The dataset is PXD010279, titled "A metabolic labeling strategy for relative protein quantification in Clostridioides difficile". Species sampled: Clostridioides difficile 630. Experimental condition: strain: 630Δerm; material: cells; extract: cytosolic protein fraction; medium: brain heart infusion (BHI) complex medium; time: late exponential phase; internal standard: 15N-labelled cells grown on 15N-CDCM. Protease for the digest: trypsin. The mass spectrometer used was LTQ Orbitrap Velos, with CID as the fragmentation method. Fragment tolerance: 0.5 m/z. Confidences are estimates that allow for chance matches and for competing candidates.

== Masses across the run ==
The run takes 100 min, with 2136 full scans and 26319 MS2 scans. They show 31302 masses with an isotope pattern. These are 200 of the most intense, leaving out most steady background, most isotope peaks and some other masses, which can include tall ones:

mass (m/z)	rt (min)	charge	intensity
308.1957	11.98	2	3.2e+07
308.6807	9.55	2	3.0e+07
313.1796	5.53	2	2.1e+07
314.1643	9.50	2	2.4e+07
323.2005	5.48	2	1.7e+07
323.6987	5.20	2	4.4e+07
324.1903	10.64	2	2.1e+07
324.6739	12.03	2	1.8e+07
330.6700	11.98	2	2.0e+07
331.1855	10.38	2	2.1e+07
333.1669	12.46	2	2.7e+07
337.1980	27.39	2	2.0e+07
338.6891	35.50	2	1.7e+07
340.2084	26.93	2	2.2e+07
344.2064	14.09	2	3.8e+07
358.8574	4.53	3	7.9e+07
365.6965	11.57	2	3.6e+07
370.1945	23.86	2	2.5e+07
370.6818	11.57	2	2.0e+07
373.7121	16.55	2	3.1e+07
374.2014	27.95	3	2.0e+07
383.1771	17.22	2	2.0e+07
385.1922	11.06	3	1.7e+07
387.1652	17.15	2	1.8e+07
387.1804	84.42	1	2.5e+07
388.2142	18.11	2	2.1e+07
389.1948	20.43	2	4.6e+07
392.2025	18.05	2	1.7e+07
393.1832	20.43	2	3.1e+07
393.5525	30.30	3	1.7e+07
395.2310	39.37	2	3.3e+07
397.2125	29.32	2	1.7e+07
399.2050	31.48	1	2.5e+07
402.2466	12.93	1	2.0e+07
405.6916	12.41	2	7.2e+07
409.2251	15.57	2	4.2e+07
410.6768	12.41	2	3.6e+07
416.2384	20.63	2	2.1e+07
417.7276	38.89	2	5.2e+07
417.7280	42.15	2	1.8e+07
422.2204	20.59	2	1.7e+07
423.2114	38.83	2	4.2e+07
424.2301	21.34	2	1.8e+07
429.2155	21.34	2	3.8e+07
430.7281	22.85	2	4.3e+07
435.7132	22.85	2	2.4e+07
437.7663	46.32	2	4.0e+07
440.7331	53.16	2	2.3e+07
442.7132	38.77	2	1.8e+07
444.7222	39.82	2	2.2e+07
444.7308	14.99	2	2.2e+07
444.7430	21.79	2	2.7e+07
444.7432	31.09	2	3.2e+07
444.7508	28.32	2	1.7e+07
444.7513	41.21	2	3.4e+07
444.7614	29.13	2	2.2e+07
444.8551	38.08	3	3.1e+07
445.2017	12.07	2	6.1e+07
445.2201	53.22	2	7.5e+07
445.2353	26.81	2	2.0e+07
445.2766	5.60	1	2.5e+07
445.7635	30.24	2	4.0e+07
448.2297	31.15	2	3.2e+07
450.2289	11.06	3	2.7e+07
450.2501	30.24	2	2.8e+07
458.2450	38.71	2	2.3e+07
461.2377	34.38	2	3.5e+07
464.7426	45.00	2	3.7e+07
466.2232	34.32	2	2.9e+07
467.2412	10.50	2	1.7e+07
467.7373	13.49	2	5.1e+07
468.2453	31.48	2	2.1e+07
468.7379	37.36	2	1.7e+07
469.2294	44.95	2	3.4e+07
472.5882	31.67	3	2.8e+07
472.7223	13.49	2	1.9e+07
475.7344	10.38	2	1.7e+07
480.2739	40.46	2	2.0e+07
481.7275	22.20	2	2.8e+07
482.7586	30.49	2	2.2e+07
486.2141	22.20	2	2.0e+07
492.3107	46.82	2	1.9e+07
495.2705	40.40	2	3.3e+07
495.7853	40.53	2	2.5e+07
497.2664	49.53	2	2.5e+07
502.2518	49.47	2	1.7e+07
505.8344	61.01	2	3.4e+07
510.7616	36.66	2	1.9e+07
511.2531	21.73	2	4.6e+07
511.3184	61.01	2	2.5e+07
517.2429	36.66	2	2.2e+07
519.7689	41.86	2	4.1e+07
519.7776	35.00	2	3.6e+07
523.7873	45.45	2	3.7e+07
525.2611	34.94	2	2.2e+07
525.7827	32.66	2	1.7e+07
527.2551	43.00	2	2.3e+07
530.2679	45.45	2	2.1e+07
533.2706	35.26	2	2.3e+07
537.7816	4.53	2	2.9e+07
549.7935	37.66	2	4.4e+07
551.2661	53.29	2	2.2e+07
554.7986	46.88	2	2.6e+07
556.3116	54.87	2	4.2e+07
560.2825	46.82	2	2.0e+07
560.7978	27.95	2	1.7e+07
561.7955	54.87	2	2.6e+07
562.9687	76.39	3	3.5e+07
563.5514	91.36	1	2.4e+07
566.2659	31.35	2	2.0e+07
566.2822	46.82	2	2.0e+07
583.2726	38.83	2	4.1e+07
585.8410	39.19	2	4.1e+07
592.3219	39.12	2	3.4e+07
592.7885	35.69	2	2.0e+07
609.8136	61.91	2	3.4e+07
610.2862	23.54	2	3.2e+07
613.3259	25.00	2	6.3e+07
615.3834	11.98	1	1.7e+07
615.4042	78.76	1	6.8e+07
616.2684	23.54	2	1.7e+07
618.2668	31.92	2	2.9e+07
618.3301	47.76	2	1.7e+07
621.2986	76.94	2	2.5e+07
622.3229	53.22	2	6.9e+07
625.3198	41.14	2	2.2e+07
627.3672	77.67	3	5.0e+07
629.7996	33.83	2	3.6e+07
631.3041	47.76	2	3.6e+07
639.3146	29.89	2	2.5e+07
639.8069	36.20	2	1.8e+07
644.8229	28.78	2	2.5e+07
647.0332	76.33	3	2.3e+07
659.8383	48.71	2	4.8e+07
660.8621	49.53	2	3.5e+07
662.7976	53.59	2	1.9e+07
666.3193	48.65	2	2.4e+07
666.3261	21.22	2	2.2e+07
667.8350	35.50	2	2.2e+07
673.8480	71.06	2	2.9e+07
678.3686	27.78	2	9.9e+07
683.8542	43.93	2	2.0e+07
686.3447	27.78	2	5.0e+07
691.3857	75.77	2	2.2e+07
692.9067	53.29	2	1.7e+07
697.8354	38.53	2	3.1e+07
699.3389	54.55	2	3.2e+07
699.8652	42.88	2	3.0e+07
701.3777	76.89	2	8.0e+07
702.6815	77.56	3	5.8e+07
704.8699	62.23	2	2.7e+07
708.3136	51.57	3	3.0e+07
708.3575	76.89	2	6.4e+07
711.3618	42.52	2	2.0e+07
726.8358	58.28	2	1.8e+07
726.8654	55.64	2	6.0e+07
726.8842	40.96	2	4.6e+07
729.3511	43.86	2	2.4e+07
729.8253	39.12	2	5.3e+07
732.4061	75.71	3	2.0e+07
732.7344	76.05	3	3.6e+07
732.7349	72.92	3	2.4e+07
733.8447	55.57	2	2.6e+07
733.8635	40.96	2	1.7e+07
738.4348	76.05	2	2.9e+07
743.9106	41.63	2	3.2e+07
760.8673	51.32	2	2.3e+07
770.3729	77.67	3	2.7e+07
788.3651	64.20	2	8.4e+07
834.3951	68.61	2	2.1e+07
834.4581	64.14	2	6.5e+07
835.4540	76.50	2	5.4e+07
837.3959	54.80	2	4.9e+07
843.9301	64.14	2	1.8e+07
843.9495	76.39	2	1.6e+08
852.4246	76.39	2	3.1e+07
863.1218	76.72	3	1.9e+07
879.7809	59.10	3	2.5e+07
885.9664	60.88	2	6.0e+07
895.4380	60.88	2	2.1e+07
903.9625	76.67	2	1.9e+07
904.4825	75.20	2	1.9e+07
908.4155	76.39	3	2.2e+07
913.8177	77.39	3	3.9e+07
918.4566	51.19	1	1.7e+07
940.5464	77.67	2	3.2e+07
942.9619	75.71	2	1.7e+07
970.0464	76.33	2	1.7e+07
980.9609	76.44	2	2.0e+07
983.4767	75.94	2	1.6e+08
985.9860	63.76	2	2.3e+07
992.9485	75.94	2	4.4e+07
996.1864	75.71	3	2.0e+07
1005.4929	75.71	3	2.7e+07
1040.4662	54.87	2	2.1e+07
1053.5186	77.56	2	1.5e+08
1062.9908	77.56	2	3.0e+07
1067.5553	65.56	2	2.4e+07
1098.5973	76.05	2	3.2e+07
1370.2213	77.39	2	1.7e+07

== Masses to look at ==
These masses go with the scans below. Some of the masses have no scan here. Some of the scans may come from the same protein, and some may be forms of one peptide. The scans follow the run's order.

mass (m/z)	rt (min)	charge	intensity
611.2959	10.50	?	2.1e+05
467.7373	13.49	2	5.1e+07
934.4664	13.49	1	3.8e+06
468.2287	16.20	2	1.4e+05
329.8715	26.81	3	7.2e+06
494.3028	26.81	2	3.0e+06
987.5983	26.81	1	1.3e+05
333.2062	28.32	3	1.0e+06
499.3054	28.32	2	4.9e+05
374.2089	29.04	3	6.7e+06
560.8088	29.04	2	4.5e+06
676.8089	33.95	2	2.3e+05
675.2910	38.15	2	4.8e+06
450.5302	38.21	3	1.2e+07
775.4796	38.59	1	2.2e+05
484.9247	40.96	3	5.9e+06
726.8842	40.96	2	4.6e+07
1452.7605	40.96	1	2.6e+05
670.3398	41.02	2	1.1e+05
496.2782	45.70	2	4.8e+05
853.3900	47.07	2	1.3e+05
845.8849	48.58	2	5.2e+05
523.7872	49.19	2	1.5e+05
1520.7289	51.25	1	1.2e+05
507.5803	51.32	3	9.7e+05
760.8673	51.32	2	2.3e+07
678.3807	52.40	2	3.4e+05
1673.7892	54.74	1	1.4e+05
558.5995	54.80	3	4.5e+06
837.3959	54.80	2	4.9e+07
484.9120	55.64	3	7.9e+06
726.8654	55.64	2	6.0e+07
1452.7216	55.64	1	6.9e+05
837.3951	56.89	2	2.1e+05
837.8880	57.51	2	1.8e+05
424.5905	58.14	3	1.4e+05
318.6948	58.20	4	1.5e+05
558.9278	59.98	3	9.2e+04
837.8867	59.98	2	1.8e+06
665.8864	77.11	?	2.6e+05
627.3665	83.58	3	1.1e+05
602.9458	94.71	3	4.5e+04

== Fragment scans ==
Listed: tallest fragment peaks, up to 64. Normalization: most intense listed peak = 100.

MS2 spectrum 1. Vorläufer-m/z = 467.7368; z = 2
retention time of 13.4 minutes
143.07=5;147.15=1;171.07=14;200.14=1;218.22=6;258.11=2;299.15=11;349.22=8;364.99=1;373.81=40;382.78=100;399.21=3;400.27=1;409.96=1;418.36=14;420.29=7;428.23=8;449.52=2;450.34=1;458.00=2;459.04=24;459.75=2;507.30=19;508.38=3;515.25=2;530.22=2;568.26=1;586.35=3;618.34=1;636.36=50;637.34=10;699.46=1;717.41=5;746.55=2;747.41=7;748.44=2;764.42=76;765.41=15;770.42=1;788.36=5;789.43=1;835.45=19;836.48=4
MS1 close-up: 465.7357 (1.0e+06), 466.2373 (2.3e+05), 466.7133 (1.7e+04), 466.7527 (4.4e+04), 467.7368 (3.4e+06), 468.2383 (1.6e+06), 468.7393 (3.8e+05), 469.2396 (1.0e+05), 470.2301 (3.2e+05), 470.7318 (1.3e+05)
Possible peptides:
1. VAQESAMAK 99%
Ion assignments: 147.15 -> y1, 218.22 -> y2, 349.22 -> y3, 420.29 -> y4, 507.30 -> y5, 636.36 -> y6, 764.42 -> y7, 382.78 -> y7^2, 835.45 -> y8, 418.36 -> y8^2, 171.07 -> b2, 299.15 -> b3, 428.23 -> b4, 515.25 -> b5, 586.35 -> b6, 717.41 -> b7, 788.36 -> b8, 618.34 -> y6-H2O, 747.41 -> y7-NH3, 373.81 -> y7-H2O^2, 770.42 -> b8-H2O, 143.07 -> a2, 459.04 -> p-H2O^2, 508.38 -> y5 M+1, 637.34 -> y6 M+1, 748.44 -> y7-NH3 M+1, 765.41 -> y7 M+1, 789.43 -> b8 M+1, 836.48 -> y8 M+1

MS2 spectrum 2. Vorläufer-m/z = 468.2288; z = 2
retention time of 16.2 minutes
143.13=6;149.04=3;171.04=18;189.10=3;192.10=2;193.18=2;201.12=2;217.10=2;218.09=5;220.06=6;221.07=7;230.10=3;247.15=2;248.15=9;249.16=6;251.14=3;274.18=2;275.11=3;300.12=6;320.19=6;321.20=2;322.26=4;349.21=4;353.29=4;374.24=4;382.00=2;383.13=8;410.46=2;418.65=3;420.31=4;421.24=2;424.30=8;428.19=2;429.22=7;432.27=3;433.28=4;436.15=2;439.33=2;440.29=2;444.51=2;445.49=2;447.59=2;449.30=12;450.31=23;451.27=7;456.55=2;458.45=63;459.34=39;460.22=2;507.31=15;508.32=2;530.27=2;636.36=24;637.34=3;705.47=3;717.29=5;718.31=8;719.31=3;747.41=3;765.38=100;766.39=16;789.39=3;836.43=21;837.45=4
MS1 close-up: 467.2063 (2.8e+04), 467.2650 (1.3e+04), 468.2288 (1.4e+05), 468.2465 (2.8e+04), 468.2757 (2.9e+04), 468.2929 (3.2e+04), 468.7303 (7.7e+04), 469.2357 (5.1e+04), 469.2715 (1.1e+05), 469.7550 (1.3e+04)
Compared with scan 1, this peptide measures about 0.98 Da heavier. The peaks in common include scan 1's b2, y2, y3, y4, y5 and y6.
Possible peptides:
1. VAQ(+0.98)ESAMAK 99%
Ion assignments: 218.09 -> y2, 349.21 -> y3, 420.31 -> y4, 507.31 -> y5, 636.36 -> y6, 765.38 -> y7, 836.43 -> y8, 171.04 -> b2, 300.12 -> b3, 429.22 -> b4, 718.31 -> b7, 789.39 -> b8, 201.12 -> y2-NH3, 747.41 -> y7-H2O, 143.13 -> a2, 421.24 -> y4 M+1, 508.32 -> y5 M+1, 637.34 -> y6 M+1, 719.31 -> b7 M+1, 766.39 -> y7 M+1, 837.45 -> y8 M+1

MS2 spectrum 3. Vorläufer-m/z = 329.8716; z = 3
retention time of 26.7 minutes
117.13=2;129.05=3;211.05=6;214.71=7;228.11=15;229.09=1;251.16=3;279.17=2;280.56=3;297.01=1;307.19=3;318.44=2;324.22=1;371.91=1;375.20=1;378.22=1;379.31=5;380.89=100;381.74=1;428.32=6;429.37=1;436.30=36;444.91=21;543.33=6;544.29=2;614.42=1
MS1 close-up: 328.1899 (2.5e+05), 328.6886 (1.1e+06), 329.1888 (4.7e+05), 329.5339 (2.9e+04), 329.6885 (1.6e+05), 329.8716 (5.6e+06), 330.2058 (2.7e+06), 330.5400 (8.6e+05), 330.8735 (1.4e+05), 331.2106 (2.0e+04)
Possible peptides:
1. VQFGKPIAK 99%
Ion assignments: 428.32 -> y4, 214.71 -> y4^2, 307.19 -> y6^2, 380.89 -> y7^2, 444.91 -> y8^2, 228.11 -> b2, 280.56 -> b5^2, 129.05 -> y1-H2O, 211.05 -> b2-NH3, 543.33 -> b5-NH3, 429.37 -> y4 M+1, 544.29 -> b5-NH3 M+1

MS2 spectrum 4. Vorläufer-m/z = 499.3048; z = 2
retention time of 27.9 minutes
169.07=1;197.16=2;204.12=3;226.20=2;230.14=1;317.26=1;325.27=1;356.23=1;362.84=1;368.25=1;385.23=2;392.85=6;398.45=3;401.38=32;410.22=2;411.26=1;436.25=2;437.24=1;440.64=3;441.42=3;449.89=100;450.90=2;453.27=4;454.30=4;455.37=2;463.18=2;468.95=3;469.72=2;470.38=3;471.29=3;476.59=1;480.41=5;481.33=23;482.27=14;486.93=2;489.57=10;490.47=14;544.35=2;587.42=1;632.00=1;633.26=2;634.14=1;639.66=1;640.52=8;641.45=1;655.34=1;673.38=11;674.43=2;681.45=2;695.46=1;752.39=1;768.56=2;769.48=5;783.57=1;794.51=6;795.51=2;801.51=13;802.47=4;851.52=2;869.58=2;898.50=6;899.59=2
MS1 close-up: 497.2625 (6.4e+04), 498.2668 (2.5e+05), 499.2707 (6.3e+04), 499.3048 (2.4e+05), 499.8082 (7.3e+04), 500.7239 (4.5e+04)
Possible peptides:
1. VPKENLLGK 99%
Ion assignments: 204.12 -> y2, 544.35 -> y5, 673.38 -> y6, 801.51 -> y7, 401.38 -> y7^2, 898.50 -> y8, 449.89 -> y8^2, 454.30 -> b4, 794.51 -> b7, 851.52 -> b8, 490.47 -> p-H2O^2, 455.37 -> b4 M+1, 674.43 -> y6 M+1, 795.51 -> b7 M+1, 802.47 -> y7 M+1, 899.59 -> y8 M+1

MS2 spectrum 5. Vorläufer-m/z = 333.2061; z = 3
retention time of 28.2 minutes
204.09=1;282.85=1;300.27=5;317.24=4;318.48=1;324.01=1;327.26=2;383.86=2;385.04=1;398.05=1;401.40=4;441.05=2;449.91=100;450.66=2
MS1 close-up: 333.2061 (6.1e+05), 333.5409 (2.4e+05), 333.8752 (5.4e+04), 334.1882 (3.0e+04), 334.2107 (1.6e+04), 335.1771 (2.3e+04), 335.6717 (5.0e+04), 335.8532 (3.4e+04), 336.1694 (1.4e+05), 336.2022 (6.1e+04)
Possible peptides:
1. VPKENLLGK 99%
Ion assignments: 317.24 -> y3, 401.40 -> y7^2, 449.91 -> y8^2

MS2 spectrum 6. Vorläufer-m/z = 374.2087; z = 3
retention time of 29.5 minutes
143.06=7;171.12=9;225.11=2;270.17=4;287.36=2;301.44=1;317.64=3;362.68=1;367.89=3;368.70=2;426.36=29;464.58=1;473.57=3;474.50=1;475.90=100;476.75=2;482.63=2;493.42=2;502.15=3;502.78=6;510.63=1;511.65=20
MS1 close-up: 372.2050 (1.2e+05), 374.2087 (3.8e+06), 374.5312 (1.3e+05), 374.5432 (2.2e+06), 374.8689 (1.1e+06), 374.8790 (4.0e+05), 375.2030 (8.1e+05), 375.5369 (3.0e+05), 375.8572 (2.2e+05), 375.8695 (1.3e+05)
Possible peptides:
1. GLVYDAAQKR 99%
Ion assignments: 502.15 -> y4, 426.36 -> y7^2, 475.90 -> y8^2, 317.64 -> y8^3, 171.12 -> b2, 270.17 -> b3, 143.06 -> a2

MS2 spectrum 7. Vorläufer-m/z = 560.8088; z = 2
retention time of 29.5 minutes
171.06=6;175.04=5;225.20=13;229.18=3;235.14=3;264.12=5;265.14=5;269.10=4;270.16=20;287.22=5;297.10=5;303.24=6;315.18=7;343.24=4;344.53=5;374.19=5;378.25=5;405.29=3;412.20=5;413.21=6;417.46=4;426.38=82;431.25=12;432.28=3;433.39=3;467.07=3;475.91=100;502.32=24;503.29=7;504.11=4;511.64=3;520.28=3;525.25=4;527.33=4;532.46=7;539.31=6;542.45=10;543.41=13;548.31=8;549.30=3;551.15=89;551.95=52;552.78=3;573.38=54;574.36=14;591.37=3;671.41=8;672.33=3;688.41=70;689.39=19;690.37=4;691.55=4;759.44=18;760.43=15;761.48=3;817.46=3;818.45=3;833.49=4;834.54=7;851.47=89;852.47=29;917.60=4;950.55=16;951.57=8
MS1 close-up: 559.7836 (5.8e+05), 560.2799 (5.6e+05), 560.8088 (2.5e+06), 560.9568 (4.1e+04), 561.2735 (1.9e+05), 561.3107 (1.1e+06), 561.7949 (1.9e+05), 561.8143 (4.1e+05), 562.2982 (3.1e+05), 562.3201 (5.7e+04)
The same neutral mass as scan 6, in a different charge state and at about the same time. Shared peaks include that scan's b2, b3, y4, y7^2 and y8^2.
Possible peptides:
1. GLVYDAAQKR 99%
Ion assignments: 303.24 -> y2, 431.25 -> y3, 502.32 -> y4, 573.38 -> y5, 287.22 -> y5^2, 688.41 -> y6, 851.47 -> y7, 426.38 -> y7^2, 950.55 -> y8, 475.91 -> y8^2, 171.06 -> b2, 270.16 -> b3, 548.31 -> b5, 818.45 -> b8, 671.41 -> y6-NH3, 833.49 -> y7-H2O, 834.54 -> y7-NH3, 405.29 -> a4, 520.28 -> a5, 591.37 -> a6, 432.28 -> y3 M+1, 503.29 -> y4 M+1, 549.30 -> b5 M+1, 574.36 -> y5 M+1, 689.39 -> y6 M+1, 852.47 -> y7 M+1, 951.57 -> y8 M+1

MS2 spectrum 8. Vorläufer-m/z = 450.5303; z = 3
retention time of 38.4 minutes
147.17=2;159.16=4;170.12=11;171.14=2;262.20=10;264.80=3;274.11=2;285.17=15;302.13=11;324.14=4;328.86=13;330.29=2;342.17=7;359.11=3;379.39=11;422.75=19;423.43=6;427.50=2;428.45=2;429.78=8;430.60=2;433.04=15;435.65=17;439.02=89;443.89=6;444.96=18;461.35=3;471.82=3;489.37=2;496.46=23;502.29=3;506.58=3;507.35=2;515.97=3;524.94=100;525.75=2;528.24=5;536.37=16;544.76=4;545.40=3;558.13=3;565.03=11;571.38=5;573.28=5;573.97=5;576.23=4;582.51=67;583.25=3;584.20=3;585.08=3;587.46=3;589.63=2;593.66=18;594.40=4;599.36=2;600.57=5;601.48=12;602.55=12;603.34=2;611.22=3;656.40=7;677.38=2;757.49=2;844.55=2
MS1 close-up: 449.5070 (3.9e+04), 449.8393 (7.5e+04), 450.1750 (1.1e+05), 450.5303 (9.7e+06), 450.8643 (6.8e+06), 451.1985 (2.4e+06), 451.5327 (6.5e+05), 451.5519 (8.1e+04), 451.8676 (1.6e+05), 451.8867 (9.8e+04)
Possible peptides:
1. WDGFSTGAHEDK 99%
Ion assignments: 147.17 -> y1, 262.20 -> y2, 528.24 -> y4, 599.36 -> y5, 656.40 -> y6, 328.86 -> y6^2, 757.49 -> y7, 379.39 -> y7^2, 844.55 -> y8, 422.75 -> y8^2, 496.46 -> y9^2, 524.94 -> y10^2, 582.51 -> y11^2, 302.13 -> b2, 359.11 -> b3, 544.76 -> b10^2, 274.11 -> a2, 444.96 -> p-H2O^3

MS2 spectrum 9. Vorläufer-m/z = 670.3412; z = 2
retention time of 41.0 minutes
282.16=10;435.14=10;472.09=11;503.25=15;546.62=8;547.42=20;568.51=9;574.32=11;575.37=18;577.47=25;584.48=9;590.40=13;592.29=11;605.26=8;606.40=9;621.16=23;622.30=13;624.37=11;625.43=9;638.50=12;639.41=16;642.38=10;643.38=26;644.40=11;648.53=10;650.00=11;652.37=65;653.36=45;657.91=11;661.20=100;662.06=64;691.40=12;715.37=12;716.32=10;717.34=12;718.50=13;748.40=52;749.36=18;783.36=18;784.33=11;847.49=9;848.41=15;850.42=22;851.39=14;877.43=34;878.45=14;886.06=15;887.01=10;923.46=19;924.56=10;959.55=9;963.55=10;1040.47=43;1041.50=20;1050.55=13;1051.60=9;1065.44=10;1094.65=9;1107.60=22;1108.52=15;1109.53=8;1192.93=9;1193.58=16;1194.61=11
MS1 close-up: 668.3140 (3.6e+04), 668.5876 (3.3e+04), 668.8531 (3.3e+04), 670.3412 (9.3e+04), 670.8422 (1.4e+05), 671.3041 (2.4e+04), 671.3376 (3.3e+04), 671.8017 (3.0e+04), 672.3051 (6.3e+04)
Possible peptides:
1. VSIYEGTSEVQK 99%
Ion assignments: 503.25 -> y4, 590.40 -> y5, 691.40 -> y6, 748.40 -> y7, 877.43 -> y8, 1040.47 -> y9, 577.47 -> y10^2, 592.29 -> b5, 1065.44 -> b10, 1193.58 -> b11, 282.16 -> b3-H2O, 574.32 -> b5-H2O, 661.20 -> p-H2O^2, 749.36 -> y7 M+1, 878.45 -> y8 M+1, 1041.50 -> y9 M+1, 1194.61 -> b11 M+1

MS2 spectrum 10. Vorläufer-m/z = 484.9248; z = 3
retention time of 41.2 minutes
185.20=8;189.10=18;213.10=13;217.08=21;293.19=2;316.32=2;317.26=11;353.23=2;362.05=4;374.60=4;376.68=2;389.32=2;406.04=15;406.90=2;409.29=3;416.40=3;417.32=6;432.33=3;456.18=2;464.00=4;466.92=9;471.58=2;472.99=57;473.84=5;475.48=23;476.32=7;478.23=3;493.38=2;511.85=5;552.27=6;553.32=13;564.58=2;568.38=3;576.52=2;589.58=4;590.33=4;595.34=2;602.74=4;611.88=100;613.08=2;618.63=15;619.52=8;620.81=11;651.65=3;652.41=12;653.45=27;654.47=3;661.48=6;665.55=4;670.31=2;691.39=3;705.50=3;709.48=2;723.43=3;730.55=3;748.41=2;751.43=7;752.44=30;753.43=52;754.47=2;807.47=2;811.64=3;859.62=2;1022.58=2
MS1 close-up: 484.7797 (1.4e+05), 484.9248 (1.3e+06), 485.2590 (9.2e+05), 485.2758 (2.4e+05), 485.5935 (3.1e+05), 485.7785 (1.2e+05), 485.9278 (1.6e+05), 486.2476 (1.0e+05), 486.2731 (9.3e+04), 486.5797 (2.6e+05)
Compared with scan 9, the neutral mass is about 113.08 Da heavier. The peaks in common include that scan's y6 and y7. Shifted by that mass: that scan's b5 to 705.50 (b6 here).
Possible peptides:
1. IVSIYEGTSEVQK 99%
Ion assignments: 691.39 -> y6, 748.41 -> y7, 620.81 -> y11^2, 670.31 -> y12^2, 213.10 -> b2, 576.52 -> b5, 705.50 -> b6, 353.23 -> b6^2, 432.33 -> b8^2, 611.88 -> y11-H2O^2, 466.92 -> b9-H2O^2, 185.20 -> a2

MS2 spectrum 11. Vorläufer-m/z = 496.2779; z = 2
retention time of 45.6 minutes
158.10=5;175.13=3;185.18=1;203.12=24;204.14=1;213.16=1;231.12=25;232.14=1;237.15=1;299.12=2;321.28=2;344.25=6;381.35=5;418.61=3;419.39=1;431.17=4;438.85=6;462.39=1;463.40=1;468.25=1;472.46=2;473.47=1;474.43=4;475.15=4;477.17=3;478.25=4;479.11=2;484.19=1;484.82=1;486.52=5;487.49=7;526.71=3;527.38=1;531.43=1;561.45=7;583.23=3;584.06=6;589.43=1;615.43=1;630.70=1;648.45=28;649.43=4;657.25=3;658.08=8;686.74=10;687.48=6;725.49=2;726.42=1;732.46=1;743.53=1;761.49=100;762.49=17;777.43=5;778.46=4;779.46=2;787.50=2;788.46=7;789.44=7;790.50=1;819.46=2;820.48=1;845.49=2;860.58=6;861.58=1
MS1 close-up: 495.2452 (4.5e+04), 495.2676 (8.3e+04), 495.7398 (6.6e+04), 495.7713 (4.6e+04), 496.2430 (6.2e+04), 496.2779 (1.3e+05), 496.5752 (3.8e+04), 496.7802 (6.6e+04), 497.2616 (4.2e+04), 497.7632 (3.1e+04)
Possible peptides:
1. MVISSN(+0.98)VLK 95%
Ion assignments: 474.43 -> y4, 561.45 -> y5, 648.45 -> y6, 761.49 -> y7, 381.35 -> y7^2, 860.58 -> y8, 231.12 -> b2, 344.25 -> b3, 203.12 -> a2, 487.49 -> p-H2O^2, 649.43 -> y6 M+1, 762.49 -> y7 M+1, 861.58 -> y8 M+1

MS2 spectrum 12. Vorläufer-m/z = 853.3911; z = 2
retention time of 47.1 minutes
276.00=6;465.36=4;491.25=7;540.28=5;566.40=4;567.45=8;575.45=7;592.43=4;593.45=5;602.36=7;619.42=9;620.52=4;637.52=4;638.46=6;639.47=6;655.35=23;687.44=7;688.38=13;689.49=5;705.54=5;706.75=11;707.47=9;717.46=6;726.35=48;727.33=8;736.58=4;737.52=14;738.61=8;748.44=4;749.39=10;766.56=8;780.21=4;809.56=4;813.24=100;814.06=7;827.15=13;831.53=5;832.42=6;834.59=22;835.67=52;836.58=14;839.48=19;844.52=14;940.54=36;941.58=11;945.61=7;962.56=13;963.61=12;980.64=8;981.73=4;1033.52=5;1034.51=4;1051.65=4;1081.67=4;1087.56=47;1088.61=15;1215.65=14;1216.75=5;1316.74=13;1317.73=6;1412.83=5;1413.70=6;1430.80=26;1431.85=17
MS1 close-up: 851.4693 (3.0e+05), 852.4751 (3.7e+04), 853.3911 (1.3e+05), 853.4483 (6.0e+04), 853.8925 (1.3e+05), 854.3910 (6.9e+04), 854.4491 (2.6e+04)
Possible peptides:
1. FQNTQFTIADM(+31.99)ETK 90%
Ion assignments: 540.28 -> y4, 655.35 -> y5, 726.35 -> y6, 839.48 -> y7, 940.54 -> y8, 1087.56 -> y9, 1215.65 -> y10, 1316.74 -> y11, 1430.80 -> y12, 491.25 -> b4, 619.42 -> b5, 766.56 -> b6, 980.64 -> b8, 1051.65 -> b9, 1412.83 -> y12-H2O, 1413.70 -> y12-NH3, 602.36 -> b5-NH3, 748.44 -> b6-H2O, 749.39 -> b6-NH3, 962.56 -> b8-H2O, 1033.52 -> b9-H2O, 844.52 -> p-H2O^2, 620.52 -> b5 M+1, 727.33 -> y6 M+1, 941.58 -> y8 M+1, 981.73 -> b8 M+1, 1088.61 -> y9 M+1, 1216.75 -> y10 M+1, 1317.73 -> y11 M+1, 1431.85 -> y12 M+1

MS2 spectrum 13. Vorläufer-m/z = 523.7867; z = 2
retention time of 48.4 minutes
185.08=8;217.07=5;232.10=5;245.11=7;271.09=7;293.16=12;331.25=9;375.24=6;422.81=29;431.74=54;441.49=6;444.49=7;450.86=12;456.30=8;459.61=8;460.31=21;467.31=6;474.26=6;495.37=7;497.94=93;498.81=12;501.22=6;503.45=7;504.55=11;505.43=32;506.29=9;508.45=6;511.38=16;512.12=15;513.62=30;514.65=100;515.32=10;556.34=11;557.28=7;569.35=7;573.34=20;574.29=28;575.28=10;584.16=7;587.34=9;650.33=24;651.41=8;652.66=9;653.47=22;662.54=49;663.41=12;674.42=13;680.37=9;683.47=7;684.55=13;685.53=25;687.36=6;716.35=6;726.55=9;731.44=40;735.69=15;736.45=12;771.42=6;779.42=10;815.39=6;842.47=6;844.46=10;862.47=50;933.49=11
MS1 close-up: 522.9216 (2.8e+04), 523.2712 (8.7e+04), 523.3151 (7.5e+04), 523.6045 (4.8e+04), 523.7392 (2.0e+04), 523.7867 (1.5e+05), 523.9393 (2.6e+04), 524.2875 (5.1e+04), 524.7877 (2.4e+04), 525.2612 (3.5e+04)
Possible peptides:
1. IAMGTLEVGR 99%
Ion assignments: 232.10 -> y2, 331.25 -> y3, 460.31 -> y4, 573.34 -> y5, 674.42 -> y6, 731.44 -> y7, 862.47 -> y8, 431.74 -> y8^2, 933.49 -> y9, 467.31 -> y9^2, 185.08 -> b2, 474.26 -> b5, 587.34 -> b6, 716.35 -> b7, 815.39 -> b8, 556.34 -> y5-NH3, 456.30 -> b5-H2O, 569.35 -> b6-H2O, 844.46 -> y8-H2O or a9, 514.65 -> p-H2O^2

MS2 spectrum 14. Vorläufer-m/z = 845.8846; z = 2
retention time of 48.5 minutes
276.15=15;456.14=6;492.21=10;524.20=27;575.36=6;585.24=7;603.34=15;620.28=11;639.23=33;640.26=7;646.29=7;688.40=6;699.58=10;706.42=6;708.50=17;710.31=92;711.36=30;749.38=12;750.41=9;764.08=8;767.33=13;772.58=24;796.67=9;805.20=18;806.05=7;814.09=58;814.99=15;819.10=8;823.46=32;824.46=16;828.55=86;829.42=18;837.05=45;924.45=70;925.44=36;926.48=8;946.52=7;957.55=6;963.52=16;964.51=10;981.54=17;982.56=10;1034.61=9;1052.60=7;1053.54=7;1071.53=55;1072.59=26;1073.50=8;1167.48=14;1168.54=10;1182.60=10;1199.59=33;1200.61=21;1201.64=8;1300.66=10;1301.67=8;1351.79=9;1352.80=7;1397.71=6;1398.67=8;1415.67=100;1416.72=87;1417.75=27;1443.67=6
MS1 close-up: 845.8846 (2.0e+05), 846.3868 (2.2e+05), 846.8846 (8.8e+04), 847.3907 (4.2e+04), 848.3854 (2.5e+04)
Possible peptides:
1. FQN(+0.98)TQFTIADM(+15.99)ETK 95%
Ion assignments: 524.20 -> y4, 639.23 -> y5, 710.31 -> y6, 823.46 -> y7, 924.45 -> y8, 1071.53 -> y9, 1199.59 -> y10, 1300.66 -> y11, 1415.67 -> y12, 708.50 -> y12^2, 772.58 -> y13^2, 276.15 -> b2, 492.21 -> b4, 620.28 -> b5, 767.33 -> b6, 981.54 -> b8, 1052.60 -> b9, 1167.48 -> b10, 1443.67 -> b12, 1182.60 -> y10-NH3, 1397.71 -> y12-H2O, 1398.67 -> y12-NH3, 699.58 -> y12-H2O^2, 603.34 -> b5-NH3, 749.38 -> b6-H2O, 963.52 -> b8-H2O, 1034.61 -> b9-H2O, 837.05 -> p-H2O^2, 640.26 -> y5 M+1, 711.36 -> y6 M+1, 824.46 -> y7 M+1, 925.44 -> y8 M+1, 982.56 -> b8 M+1, 1072.59 -> y9 M+1, 1168.54 -> b10 M+1, 1200.61 -> y10 M+1, 1301.67 -> y11 M+1, 1416.72 -> y12 M+1

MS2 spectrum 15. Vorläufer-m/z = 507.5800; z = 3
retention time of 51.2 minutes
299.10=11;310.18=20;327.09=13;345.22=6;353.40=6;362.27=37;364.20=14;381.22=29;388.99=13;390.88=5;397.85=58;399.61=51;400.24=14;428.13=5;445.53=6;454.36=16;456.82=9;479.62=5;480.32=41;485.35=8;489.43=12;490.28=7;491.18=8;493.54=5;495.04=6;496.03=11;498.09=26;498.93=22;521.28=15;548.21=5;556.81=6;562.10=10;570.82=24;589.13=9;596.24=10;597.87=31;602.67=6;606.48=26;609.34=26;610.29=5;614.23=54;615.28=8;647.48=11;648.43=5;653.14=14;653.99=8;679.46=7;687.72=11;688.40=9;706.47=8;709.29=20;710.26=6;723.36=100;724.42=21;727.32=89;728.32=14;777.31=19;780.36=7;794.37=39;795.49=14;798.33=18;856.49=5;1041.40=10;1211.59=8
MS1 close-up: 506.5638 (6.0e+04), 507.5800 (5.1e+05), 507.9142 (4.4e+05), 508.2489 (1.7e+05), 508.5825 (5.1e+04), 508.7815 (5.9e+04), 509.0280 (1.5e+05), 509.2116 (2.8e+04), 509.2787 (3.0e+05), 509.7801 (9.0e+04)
Possible peptides:
1. YYASEIANEVAYK 99%
Ion assignments: 310.18 -> y2, 381.22 -> y3, 480.32 -> y4, 609.34 -> y5, 723.36 -> y6, 362.27 -> y6^2, 794.37 -> y7, 397.85 -> y7^2, 454.36 -> y8^2, 597.87 -> y11^2, 327.09 -> b2, 614.23 -> b5, 727.32 -> b6, 798.33 -> b7, 399.61 -> b7^2, 456.82 -> b8^2, 1041.40 -> b9, 521.28 -> b9^2, 570.82 -> b10^2, 1211.59 -> b11, 606.48 -> b11^2, 687.72 -> b12^2, 353.40 -> y6-H2O^2, 596.24 -> b5-H2O, 709.29 -> b6-H2O, 780.36 -> b7-H2O, 390.88 -> b7-H2O^2, 299.10 -> a2, 364.20 -> b6^2 or y3-NH3, 610.29 -> y5 M+1, 615.28 -> b5 M+1, 710.26 -> b6-H2O M+1, 724.42 -> y6 M+1, 728.32 -> b6 M+1, 795.49 -> y7 M+1

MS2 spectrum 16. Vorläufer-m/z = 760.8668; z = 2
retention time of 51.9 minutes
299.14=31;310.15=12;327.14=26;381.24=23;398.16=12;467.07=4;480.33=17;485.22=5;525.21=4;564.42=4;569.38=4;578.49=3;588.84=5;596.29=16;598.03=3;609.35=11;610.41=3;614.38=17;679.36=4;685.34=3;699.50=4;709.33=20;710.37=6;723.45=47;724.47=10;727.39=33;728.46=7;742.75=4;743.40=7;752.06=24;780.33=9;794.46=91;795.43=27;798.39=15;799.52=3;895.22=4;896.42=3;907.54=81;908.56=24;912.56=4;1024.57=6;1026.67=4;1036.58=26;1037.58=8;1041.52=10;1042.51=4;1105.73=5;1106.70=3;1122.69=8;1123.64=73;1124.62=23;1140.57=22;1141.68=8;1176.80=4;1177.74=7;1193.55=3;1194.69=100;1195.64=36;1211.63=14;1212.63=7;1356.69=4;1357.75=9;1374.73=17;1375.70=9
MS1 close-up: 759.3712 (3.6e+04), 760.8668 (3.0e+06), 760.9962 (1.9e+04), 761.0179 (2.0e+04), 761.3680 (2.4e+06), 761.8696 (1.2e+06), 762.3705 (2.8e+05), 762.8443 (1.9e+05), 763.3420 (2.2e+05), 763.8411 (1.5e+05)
Same neutral mass as scan 15, in a different charge state. Shared peaks include scan 15's b11, y2, y3, y4, y5, y6, y7 and y11^2.
Possible peptides:
1. YYASEIANEVAYK 99%
Ion assignments: 310.15 -> y2, 381.24 -> y3, 480.33 -> y4, 609.35 -> y5, 723.45 -> y6, 794.46 -> y7, 907.54 -> y8, 1036.58 -> y9, 1123.64 -> y10, 1194.69 -> y11, 598.03 -> y11^2, 1357.75 -> y12, 679.36 -> y12^2, 327.14 -> b2, 398.16 -> b3, 485.22 -> b4, 614.38 -> b5, 727.39 -> b6, 798.39 -> b7, 912.56 -> b8, 1041.52 -> b9, 1140.57 -> b10, 1211.63 -> b11, 1374.73 -> b12, 1105.73 -> y10-H2O, 588.84 -> y11-H2O^2, 596.29 -> b5-H2O, 709.33 -> b6-H2O, 780.33 -> b7-H2O, 1024.57 -> b9-NH3, 1122.69 -> b10-H2O, 1193.55 -> b11-H2O, 1356.69 -> b12-H2O, 299.14 -> a2, 752.06 -> p-H2O^2, 610.41 -> y5 M+1, 724.47 -> y6 M+1, 728.46 -> b6 M+1, 795.43 -> y7 M+1, 799.52 -> b7 M+1, 908.56 -> y8 M+1, 1037.58 -> y9 M+1, 1042.51 -> b9 M+1, 1106.70 -> y10-H2O M+1, 1124.62 -> y10 M+1, 1141.68 -> b10 M+1, 1195.64 -> y11 M+1, 1212.63 -> b11 M+1, 1375.70 -> b12 M+1

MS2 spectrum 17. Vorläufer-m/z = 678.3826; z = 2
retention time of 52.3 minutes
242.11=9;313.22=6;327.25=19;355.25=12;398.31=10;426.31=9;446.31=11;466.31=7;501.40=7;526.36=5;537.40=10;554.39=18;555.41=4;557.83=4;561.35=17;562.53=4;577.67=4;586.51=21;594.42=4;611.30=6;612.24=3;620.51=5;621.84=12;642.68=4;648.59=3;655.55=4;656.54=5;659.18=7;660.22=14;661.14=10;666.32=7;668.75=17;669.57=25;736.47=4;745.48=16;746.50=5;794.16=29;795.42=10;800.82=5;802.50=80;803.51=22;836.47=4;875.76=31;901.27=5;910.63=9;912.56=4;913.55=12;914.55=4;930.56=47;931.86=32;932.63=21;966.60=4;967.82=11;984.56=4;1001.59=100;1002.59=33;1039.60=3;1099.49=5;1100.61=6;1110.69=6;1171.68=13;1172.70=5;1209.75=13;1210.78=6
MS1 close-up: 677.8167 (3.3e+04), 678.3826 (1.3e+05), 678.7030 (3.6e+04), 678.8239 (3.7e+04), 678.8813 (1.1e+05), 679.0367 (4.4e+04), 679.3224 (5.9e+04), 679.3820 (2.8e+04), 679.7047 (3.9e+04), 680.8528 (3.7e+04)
Possible peptides:
1. ALGIAQGALDEAVK 99%
Ion assignments: 446.31 -> y4, 561.35 -> y5, 745.48 -> y7, 802.50 -> y8, 930.56 -> y9, 1001.59 -> y10, 501.40 -> y10^2, 557.83 -> y11^2, 1171.68 -> y12, 586.51 -> y12^2, 242.11 -> b3, 355.25 -> b4, 426.31 -> b5, 554.39 -> b6, 611.30 -> b7, 795.42 -> b9, 910.63 -> b10, 1039.60 -> b11, 1110.69 -> b12, 1209.75 -> b13, 912.56 -> y9-H2O, 913.55 -> y9-NH3, 984.56 -> y10-NH3, 537.40 -> b6-NH3, 594.42 -> b7-NH3, 327.25 -> a4, 398.31 -> a5, 526.36 -> a6, 669.57 -> p-H2O^2, 555.41 -> b6 M+1, 562.53 -> y5 M+1, 746.50 -> y7 M+1, 803.51 -> y8 M+1, 914.55 -> y9-NH3 M+1, 1002.59 -> y10 M+1, 1172.70 -> y12 M+1, 1210.78 -> b13 M+1

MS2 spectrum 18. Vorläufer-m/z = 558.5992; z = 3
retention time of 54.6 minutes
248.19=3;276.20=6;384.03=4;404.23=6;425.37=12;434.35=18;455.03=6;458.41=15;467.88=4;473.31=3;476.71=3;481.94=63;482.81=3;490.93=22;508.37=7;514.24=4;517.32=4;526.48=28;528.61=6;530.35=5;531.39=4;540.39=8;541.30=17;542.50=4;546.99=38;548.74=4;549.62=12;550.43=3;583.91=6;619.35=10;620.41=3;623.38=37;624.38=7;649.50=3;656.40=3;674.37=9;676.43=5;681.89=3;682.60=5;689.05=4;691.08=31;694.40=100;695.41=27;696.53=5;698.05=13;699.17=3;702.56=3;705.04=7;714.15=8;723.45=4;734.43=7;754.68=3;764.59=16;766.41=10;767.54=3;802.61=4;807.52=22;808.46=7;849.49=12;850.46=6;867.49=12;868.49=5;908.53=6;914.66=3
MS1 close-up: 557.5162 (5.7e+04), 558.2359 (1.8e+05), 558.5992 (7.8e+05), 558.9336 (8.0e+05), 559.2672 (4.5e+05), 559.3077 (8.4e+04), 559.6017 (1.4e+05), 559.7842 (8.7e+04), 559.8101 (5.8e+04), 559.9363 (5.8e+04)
Compared with scan 12, this peptide measures about 31.99 Da lighter. Shared peaks include scan 12's b5 and b6. Shifted by that mass: scan 12's y4 to 508.37, y5 to 623.38, y6 to 694.40, y7 to 807.52, y8 to 908.53.
Possible peptides:
1. FQNTQFTIADMETK 99%
Ion assignments: 508.37 -> y4, 623.38 -> y5, 694.40 -> y6, 807.52 -> y7, 404.23 -> y7^2, 908.53 -> y8, 276.20 -> b2, 619.35 -> b5, 766.41 -> b6, 867.49 -> b7, 434.35 -> b7^2, 490.93 -> b8^2, 526.48 -> b9^2, 714.15 -> b12^2, 764.59 -> b13^2, 691.08 -> y12-H2O^2, 473.31 -> b4-H2O, 849.49 -> b7-H2O, 425.37 -> b7-H2O^2, 481.94 -> b8-H2O^2, 620.41 -> b5 M+1, 624.38 -> y5 M+1, 695.41 -> y6 M+1, 767.54 -> b6 M+1, 808.46 -> y7 M+1, 868.49 -> b7 M+1

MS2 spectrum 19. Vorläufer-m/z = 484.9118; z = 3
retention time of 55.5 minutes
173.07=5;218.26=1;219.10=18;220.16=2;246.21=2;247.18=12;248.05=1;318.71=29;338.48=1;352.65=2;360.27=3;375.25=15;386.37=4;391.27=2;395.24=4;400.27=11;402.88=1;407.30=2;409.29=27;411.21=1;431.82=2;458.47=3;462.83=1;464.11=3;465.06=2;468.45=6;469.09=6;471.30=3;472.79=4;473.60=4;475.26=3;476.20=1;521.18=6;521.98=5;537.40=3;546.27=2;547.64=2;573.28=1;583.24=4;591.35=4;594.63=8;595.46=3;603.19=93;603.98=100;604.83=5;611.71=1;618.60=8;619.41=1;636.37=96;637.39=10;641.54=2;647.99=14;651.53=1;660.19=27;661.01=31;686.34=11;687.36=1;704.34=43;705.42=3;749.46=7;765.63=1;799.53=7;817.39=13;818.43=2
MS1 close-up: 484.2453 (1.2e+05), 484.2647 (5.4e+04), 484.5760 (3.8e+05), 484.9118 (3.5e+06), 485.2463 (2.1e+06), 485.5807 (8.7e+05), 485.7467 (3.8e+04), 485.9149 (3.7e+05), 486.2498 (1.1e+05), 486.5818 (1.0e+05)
Possible peptides:
1. GTETSDLIFENVK 99%
Ion assignments: 360.27 -> y3, 636.37 -> y5, 318.71 -> y5^2, 749.46 -> y6, 375.25 -> y6^2, 583.24 -> y10^2, 647.99 -> y11^2, 591.35 -> b6, 704.34 -> b7, 352.65 -> b7^2, 817.39 -> b8, 409.29 -> b8^2, 603.98 -> b11^2, 471.30 -> y4-H2O, 686.34 -> b7-H2O, 400.27 -> b8-H2O^2, 637.39 -> y5 M+1, 687.36 -> b7-H2O M+1, 705.42 -> b7 M+1, 818.43 -> b8 M+1

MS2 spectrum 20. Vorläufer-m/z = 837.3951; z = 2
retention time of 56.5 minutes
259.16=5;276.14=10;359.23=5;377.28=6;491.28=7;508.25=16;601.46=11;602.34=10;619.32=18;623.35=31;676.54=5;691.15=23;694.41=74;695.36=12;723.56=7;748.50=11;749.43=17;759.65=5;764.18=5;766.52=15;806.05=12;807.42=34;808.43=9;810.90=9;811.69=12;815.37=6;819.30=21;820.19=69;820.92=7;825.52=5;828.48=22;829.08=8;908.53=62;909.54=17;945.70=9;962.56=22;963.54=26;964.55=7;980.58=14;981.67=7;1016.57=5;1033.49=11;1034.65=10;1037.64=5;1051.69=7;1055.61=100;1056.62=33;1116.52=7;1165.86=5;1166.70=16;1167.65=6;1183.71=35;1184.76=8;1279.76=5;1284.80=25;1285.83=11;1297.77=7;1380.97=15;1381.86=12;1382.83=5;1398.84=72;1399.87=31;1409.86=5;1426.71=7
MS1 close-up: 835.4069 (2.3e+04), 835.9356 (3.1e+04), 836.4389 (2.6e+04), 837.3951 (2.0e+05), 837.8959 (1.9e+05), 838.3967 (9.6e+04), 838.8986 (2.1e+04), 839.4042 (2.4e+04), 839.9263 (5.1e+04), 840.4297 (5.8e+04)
Same neutral mass as scan 18, in a different charge state, but 2 min later. Recurring here: scan 18's b2, b5, b6, y4, y5, y6, y7 and y8.
Possible peptides:
1. FQNTQFTIADMETK 99%
Ion assignments: 377.28 -> y3, 508.25 -> y4, 623.35 -> y5, 694.41 -> y6, 807.42 -> y7, 908.53 -> y8, 1055.61 -> y9, 1183.71 -> y10, 1284.80 -> y11, 1398.84 -> y12, 764.18 -> y13^2, 276.14 -> b2, 619.32 -> b5, 766.52 -> b6, 980.58 -> b8, 1051.69 -> b9, 1166.70 -> b10, 1297.77 -> b11, 1426.71 -> b12, 359.23 -> y3-H2O, 676.54 -> y6-H2O, 1037.64 -> y9-H2O, 691.15 -> y12-H2O^2, 259.16 -> b2-NH3, 601.46 -> b5-H2O, 748.50 -> b6-H2O, 749.43 -> b6-NH3, 962.56 -> b8-H2O, 963.54 -> b8-NH3, 1033.49 -> b9-H2O, 1279.76 -> b11-H2O, 1409.86 -> b12-NH3, 828.48 -> p-H2O^2, 695.36 -> y6 M+1, 808.43 -> y7 M+1, 909.54 -> y8 M+1, 964.55 -> b8-NH3 M+1, 981.67 -> b8 M+1, 1056.62 -> y9 M+1, 1167.65 -> b10 M+1, 1184.76 -> y10 M+1, 1285.83 -> y11 M+1, 1399.87 -> y12 M+1

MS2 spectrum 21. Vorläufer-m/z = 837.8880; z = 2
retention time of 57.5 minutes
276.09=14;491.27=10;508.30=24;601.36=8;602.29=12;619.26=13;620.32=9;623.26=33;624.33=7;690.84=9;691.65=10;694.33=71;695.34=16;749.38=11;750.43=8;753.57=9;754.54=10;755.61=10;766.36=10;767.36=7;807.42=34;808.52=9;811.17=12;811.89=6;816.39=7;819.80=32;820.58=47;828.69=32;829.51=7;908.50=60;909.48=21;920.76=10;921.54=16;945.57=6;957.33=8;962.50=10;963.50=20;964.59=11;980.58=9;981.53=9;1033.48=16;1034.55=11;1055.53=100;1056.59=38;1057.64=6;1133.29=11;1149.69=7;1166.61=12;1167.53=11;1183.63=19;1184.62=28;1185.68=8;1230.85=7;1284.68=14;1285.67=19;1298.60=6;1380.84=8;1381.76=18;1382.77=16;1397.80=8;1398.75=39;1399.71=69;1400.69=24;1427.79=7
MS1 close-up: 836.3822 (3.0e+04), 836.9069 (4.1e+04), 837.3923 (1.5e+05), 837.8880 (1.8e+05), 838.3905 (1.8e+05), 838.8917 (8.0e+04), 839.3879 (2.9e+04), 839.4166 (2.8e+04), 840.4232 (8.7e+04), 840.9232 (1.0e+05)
Relative to scan 18, the neutral mass is about 0.99 Da heavier. Recurring here: scan 18's b2, y4, y5, y6, y7 and y8.
Possible peptides:
1. FQN(+0.98)TQFTIADMETK 70%
2. FQNTQ(+0.98)FTIADMETK 25%
The doubt is over which residue is modified.
Ion assignments, taking the likeliest candidate: 508.30 -> y4, 623.26 -> y5, 694.33 -> y6, 807.42 -> y7, 908.50 -> y8, 1055.53 -> y9, 1183.63 -> y10, 1284.68 -> y11, 1399.71 -> y12, 276.09 -> b2, 620.32 -> b5, 767.36 -> b6, 981.53 -> b8, 1298.60 -> b11, 1427.79 -> b12, 491.27 -> y4-NH3, 1166.61 -> y10-NH3, 1381.76 -> y12-H2O, 602.29 -> b5-H2O, 749.38 -> b6-H2O, 963.50 -> b8-H2O, 1149.69 -> b10-H2O, 828.69 -> p-H2O^2, 624.33 -> y5 M+1, 695.34 -> y6 M+1, 808.52 -> y7 M+1, 909.48 -> y8 M+1, 964.59 -> b8-H2O M+1, 1056.59 -> y9 M+1, 1382.77 -> y12-H2O M+1, 1400.69 -> y12 M+1

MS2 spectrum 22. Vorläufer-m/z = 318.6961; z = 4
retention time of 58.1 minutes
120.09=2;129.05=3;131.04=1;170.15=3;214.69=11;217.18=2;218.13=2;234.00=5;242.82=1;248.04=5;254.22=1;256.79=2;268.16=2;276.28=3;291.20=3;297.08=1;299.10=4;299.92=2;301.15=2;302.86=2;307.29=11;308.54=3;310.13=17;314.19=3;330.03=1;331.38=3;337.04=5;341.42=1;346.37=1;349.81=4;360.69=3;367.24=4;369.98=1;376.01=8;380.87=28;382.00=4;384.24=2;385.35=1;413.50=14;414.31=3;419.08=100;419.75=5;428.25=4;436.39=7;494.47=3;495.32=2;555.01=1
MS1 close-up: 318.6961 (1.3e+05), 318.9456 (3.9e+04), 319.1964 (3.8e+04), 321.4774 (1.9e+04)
Compared with scan 3, this peptide measures about 284.16 Da heavier. Shared peaks include scan 3's y4, y4^2, y6^2 and y7^2.
Possible peptides:
1. QRVQFGKPIAK 99%
Ion assignments: 331.38 -> y3, 428.25 -> y4, 214.69 -> y4^2, 307.29 -> y6^2, 380.87 -> y7^2, 384.24 -> b3, 376.01 -> b10^3, 367.24 -> b3-NH3, 120.09 -> immonium F

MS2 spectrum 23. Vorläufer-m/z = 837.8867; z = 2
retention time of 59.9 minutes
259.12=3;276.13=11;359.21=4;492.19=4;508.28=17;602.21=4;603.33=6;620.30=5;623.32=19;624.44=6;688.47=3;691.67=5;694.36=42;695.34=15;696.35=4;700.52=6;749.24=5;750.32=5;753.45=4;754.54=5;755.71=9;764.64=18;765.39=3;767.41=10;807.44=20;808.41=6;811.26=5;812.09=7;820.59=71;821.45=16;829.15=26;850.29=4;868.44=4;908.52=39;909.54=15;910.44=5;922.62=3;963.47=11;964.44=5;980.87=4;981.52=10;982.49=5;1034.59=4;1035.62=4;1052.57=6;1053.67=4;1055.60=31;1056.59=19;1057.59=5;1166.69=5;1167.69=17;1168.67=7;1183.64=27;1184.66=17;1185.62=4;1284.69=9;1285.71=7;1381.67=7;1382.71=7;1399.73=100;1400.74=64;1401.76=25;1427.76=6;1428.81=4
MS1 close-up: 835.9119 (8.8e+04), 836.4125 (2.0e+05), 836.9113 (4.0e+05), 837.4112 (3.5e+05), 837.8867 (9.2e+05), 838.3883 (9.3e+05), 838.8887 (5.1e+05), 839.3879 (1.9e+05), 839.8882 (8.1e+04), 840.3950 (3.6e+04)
Compared with scan 18, this peptide measures about 0.98 Da heavier. Shared peaks include scan 18's b2, y4, y5, y6, y7 and y8.
Possible peptides:
1. FQN(+0.98)TQFTIADMETK 95%
Ion assignments: 508.28 -> y4, 623.32 -> y5, 694.36 -> y6, 807.44 -> y7, 908.52 -> y8, 1055.60 -> y9, 1183.64 -> y10, 1284.69 -> y11, 1399.73 -> y12, 700.52 -> y12^2, 764.64 -> y13^2, 276.13 -> b2, 492.19 -> b4, 620.30 -> b5, 767.41 -> b6, 868.44 -> b7, 981.52 -> b8, 1052.57 -> b9, 1167.69 -> b10, 1427.76 -> b12, 359.21 -> y3-H2O, 1166.69 -> y10-NH3, 1381.67 -> y12-H2O, 259.12 -> b2-NH3, 603.33 -> b5-NH3, 750.32 -> b6-NH3, 963.47 -> b8-H2O, 1034.59 -> b9-H2O, 829.15 -> p-H2O^2, 624.44 -> y5 M+1, 695.34 -> y6 M+1, 808.41 -> y7 M+1, 909.54 -> y8 M+1, 982.49 -> b8 M+1, 1053.67 -> b9 M+1, 1056.59 -> y9 M+1, 1168.67 -> b10 M+1, 1184.66 -> y10 M+1, 1285.71 -> y11 M+1, 1400.74 -> y12 M+1, 1428.81 -> b12 M+1

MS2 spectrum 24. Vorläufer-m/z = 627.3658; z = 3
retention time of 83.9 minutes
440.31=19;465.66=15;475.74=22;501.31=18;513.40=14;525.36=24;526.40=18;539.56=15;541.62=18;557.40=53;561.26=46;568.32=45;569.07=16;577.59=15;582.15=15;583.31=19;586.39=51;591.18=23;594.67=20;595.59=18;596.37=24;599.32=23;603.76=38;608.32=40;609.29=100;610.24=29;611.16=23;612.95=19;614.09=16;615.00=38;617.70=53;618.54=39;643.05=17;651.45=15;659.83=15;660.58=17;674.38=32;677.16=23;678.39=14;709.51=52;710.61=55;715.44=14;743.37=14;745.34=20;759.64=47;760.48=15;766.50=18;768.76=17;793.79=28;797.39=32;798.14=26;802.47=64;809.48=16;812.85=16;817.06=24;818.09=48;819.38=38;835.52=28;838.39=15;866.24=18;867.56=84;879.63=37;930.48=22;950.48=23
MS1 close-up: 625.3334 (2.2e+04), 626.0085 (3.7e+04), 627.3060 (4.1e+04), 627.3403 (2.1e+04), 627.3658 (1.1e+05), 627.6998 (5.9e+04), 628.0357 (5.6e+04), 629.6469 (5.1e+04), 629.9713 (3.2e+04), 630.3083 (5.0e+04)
Compared with scan 17, the neutral mass is about 524.32 Da heavier. The peaks in common include scan 17's y5, y7, y8, y9, y10^2 and y12^2. Moved by the same mass: that scan's b3 to 766.50 (b9 here), b4 to 879.63 (b10 here).
Possible peptides:
1. IGVAALALGIAQGALDEAVK 99%
Ion assignments: 561.26 -> y5, 674.38 -> y6, 745.34 -> y7, 802.47 -> y8, 930.48 -> y9, 501.31 -> y10^2, 586.39 -> y12^2, 643.05 -> y13^2, 525.36 -> b6, 596.37 -> b7, 709.51 -> b8, 766.50 -> b9, 879.63 -> b10, 440.31 -> b10^2, 568.32 -> b13^2, 603.76 -> b14^2, 660.58 -> b15^2, 818.09 -> b18^2, 867.56 -> b19^2

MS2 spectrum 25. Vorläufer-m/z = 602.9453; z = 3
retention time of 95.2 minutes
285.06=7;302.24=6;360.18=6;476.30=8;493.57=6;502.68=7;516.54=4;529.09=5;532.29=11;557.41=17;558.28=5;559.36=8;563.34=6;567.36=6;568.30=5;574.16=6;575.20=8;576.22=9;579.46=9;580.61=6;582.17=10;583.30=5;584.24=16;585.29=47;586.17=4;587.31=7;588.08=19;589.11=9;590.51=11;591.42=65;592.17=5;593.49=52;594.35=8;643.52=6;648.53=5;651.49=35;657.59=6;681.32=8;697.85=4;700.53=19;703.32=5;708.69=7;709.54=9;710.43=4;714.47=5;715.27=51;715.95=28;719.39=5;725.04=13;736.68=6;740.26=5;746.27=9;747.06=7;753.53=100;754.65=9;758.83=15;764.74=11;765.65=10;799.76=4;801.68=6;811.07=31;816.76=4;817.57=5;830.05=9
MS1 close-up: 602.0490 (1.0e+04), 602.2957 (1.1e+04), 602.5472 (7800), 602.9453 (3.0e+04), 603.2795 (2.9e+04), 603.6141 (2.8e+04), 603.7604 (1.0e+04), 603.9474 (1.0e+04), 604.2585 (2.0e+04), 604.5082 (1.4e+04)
Against scan 8, the neutral mass is about 457.24 Da heavier. The peaks in common include scan 8's b2. Moved by the same mass, divided by the ion's charge: scan 8's y2 to 719.39 (y6 here), y6^2 to 557.41 (y10^2 here), y8^2 to 651.49 (y12^2 here), y9^2 to 725.04 (y13^2 here), y10^2 to 753.53 (y14^2 here).
Possible peptides:
1. WDGFSTGAHEDKMGIR 99%
Ion assignments: 476.30 -> y4, 719.39 -> y6, 557.41 -> y10^2, 651.49 -> y12^2, 725.04 -> y13^2, 753.53 -> y14^2, 811.07 -> y15^2, 302.24 -> b2, 715.95 -> y13-H2O^2, 575.20 -> b5-H2O, 593.49 -> b11-H2O^2 or b5

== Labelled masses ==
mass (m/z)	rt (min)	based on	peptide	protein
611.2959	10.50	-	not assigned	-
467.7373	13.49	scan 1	VAQESAMAK	acdB
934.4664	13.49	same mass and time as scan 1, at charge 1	VAQESAMAK	acdB
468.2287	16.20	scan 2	VAQ(+0.98)ESAMAK	acdB
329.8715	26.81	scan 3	VQFGKPIAK	acdB
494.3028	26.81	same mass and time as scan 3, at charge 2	VQFGKPIAK	acdB
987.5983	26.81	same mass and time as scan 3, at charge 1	VQFGKPIAK	acdB
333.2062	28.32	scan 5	VPKENLLGK	acdB
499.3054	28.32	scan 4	VPKENLLGK	acdB
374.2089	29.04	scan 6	GLVYDAAQKR	acdB
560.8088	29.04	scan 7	GLVYDAAQKR	acdB
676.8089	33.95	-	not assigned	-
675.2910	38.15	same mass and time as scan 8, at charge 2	WDGFSTGAHEDK	acdB
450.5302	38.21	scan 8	WDGFSTGAHEDK	acdB
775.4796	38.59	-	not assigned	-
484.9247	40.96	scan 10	IVSIYEGTSEVQK	acdB
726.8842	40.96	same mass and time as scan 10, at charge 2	IVSIYEGTSEVQK	acdB
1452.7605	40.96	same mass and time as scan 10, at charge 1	IVSIYEGTSEVQK	acdB
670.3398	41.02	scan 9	VSIYEGTSEVQK	acdB
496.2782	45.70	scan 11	MVISSN(+0.98)VLK	acdB
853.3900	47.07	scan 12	FQNTQFTIADM(+31.99)ETK	acdB
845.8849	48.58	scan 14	FQN(+0.98)TQFTIADM(+15.99)ETK	acdB
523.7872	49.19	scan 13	IAMGTLEVGR	acdB
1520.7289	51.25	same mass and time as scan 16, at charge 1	YYASEIANEVAYK	acdB
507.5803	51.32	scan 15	YYASEIANEVAYK	acdB
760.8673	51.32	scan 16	YYASEIANEVAYK	acdB
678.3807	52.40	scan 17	ALGIAQGALDEAVK	acdB
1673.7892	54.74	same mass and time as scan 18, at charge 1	FQNTQFTIADMETK	acdB
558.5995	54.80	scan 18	FQNTQFTIADMETK	acdB
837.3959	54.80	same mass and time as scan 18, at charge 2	FQNTQFTIADMETK	acdB
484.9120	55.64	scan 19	GTETSDLIFENVK	acdB
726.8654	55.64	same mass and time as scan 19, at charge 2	GTETSDLIFENVK	acdB
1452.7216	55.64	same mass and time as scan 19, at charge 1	GTETSDLIFENVK	acdB
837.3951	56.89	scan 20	FQNTQFTIADMETK	acdB
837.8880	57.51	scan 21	FQN(+0.98)TQFTIADMETK (site uncertain)	acdB
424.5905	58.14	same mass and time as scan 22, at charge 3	QRVQFGKPIAK	acdB
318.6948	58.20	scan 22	QRVQFGKPIAK	acdB
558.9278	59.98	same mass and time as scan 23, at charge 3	FQN(+0.98)TQFTIADMETK	acdB
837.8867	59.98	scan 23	FQN(+0.98)TQFTIADMETK	acdB
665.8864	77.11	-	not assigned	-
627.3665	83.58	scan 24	IGVAALALGIAQGALDEAVK	acdB
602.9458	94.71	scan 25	WDGFSTGAHEDKMGIR	acdB

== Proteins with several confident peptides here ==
- Scans 1, 2, 3, 4, 5, 6, 7, 8, 9, 10, 11, 12, 13, 14, 15, 16, 17, 18, 19, 20, 21, 22, 23, 24 and 25: 16 peptides of Acyl-CoA dehydrogenase, short-chain specific (acdB, Q188I5). These scans cover residues 188-225, 232-261, 265-289, 295-304, 310-331 and 356-377 of its 377 residues.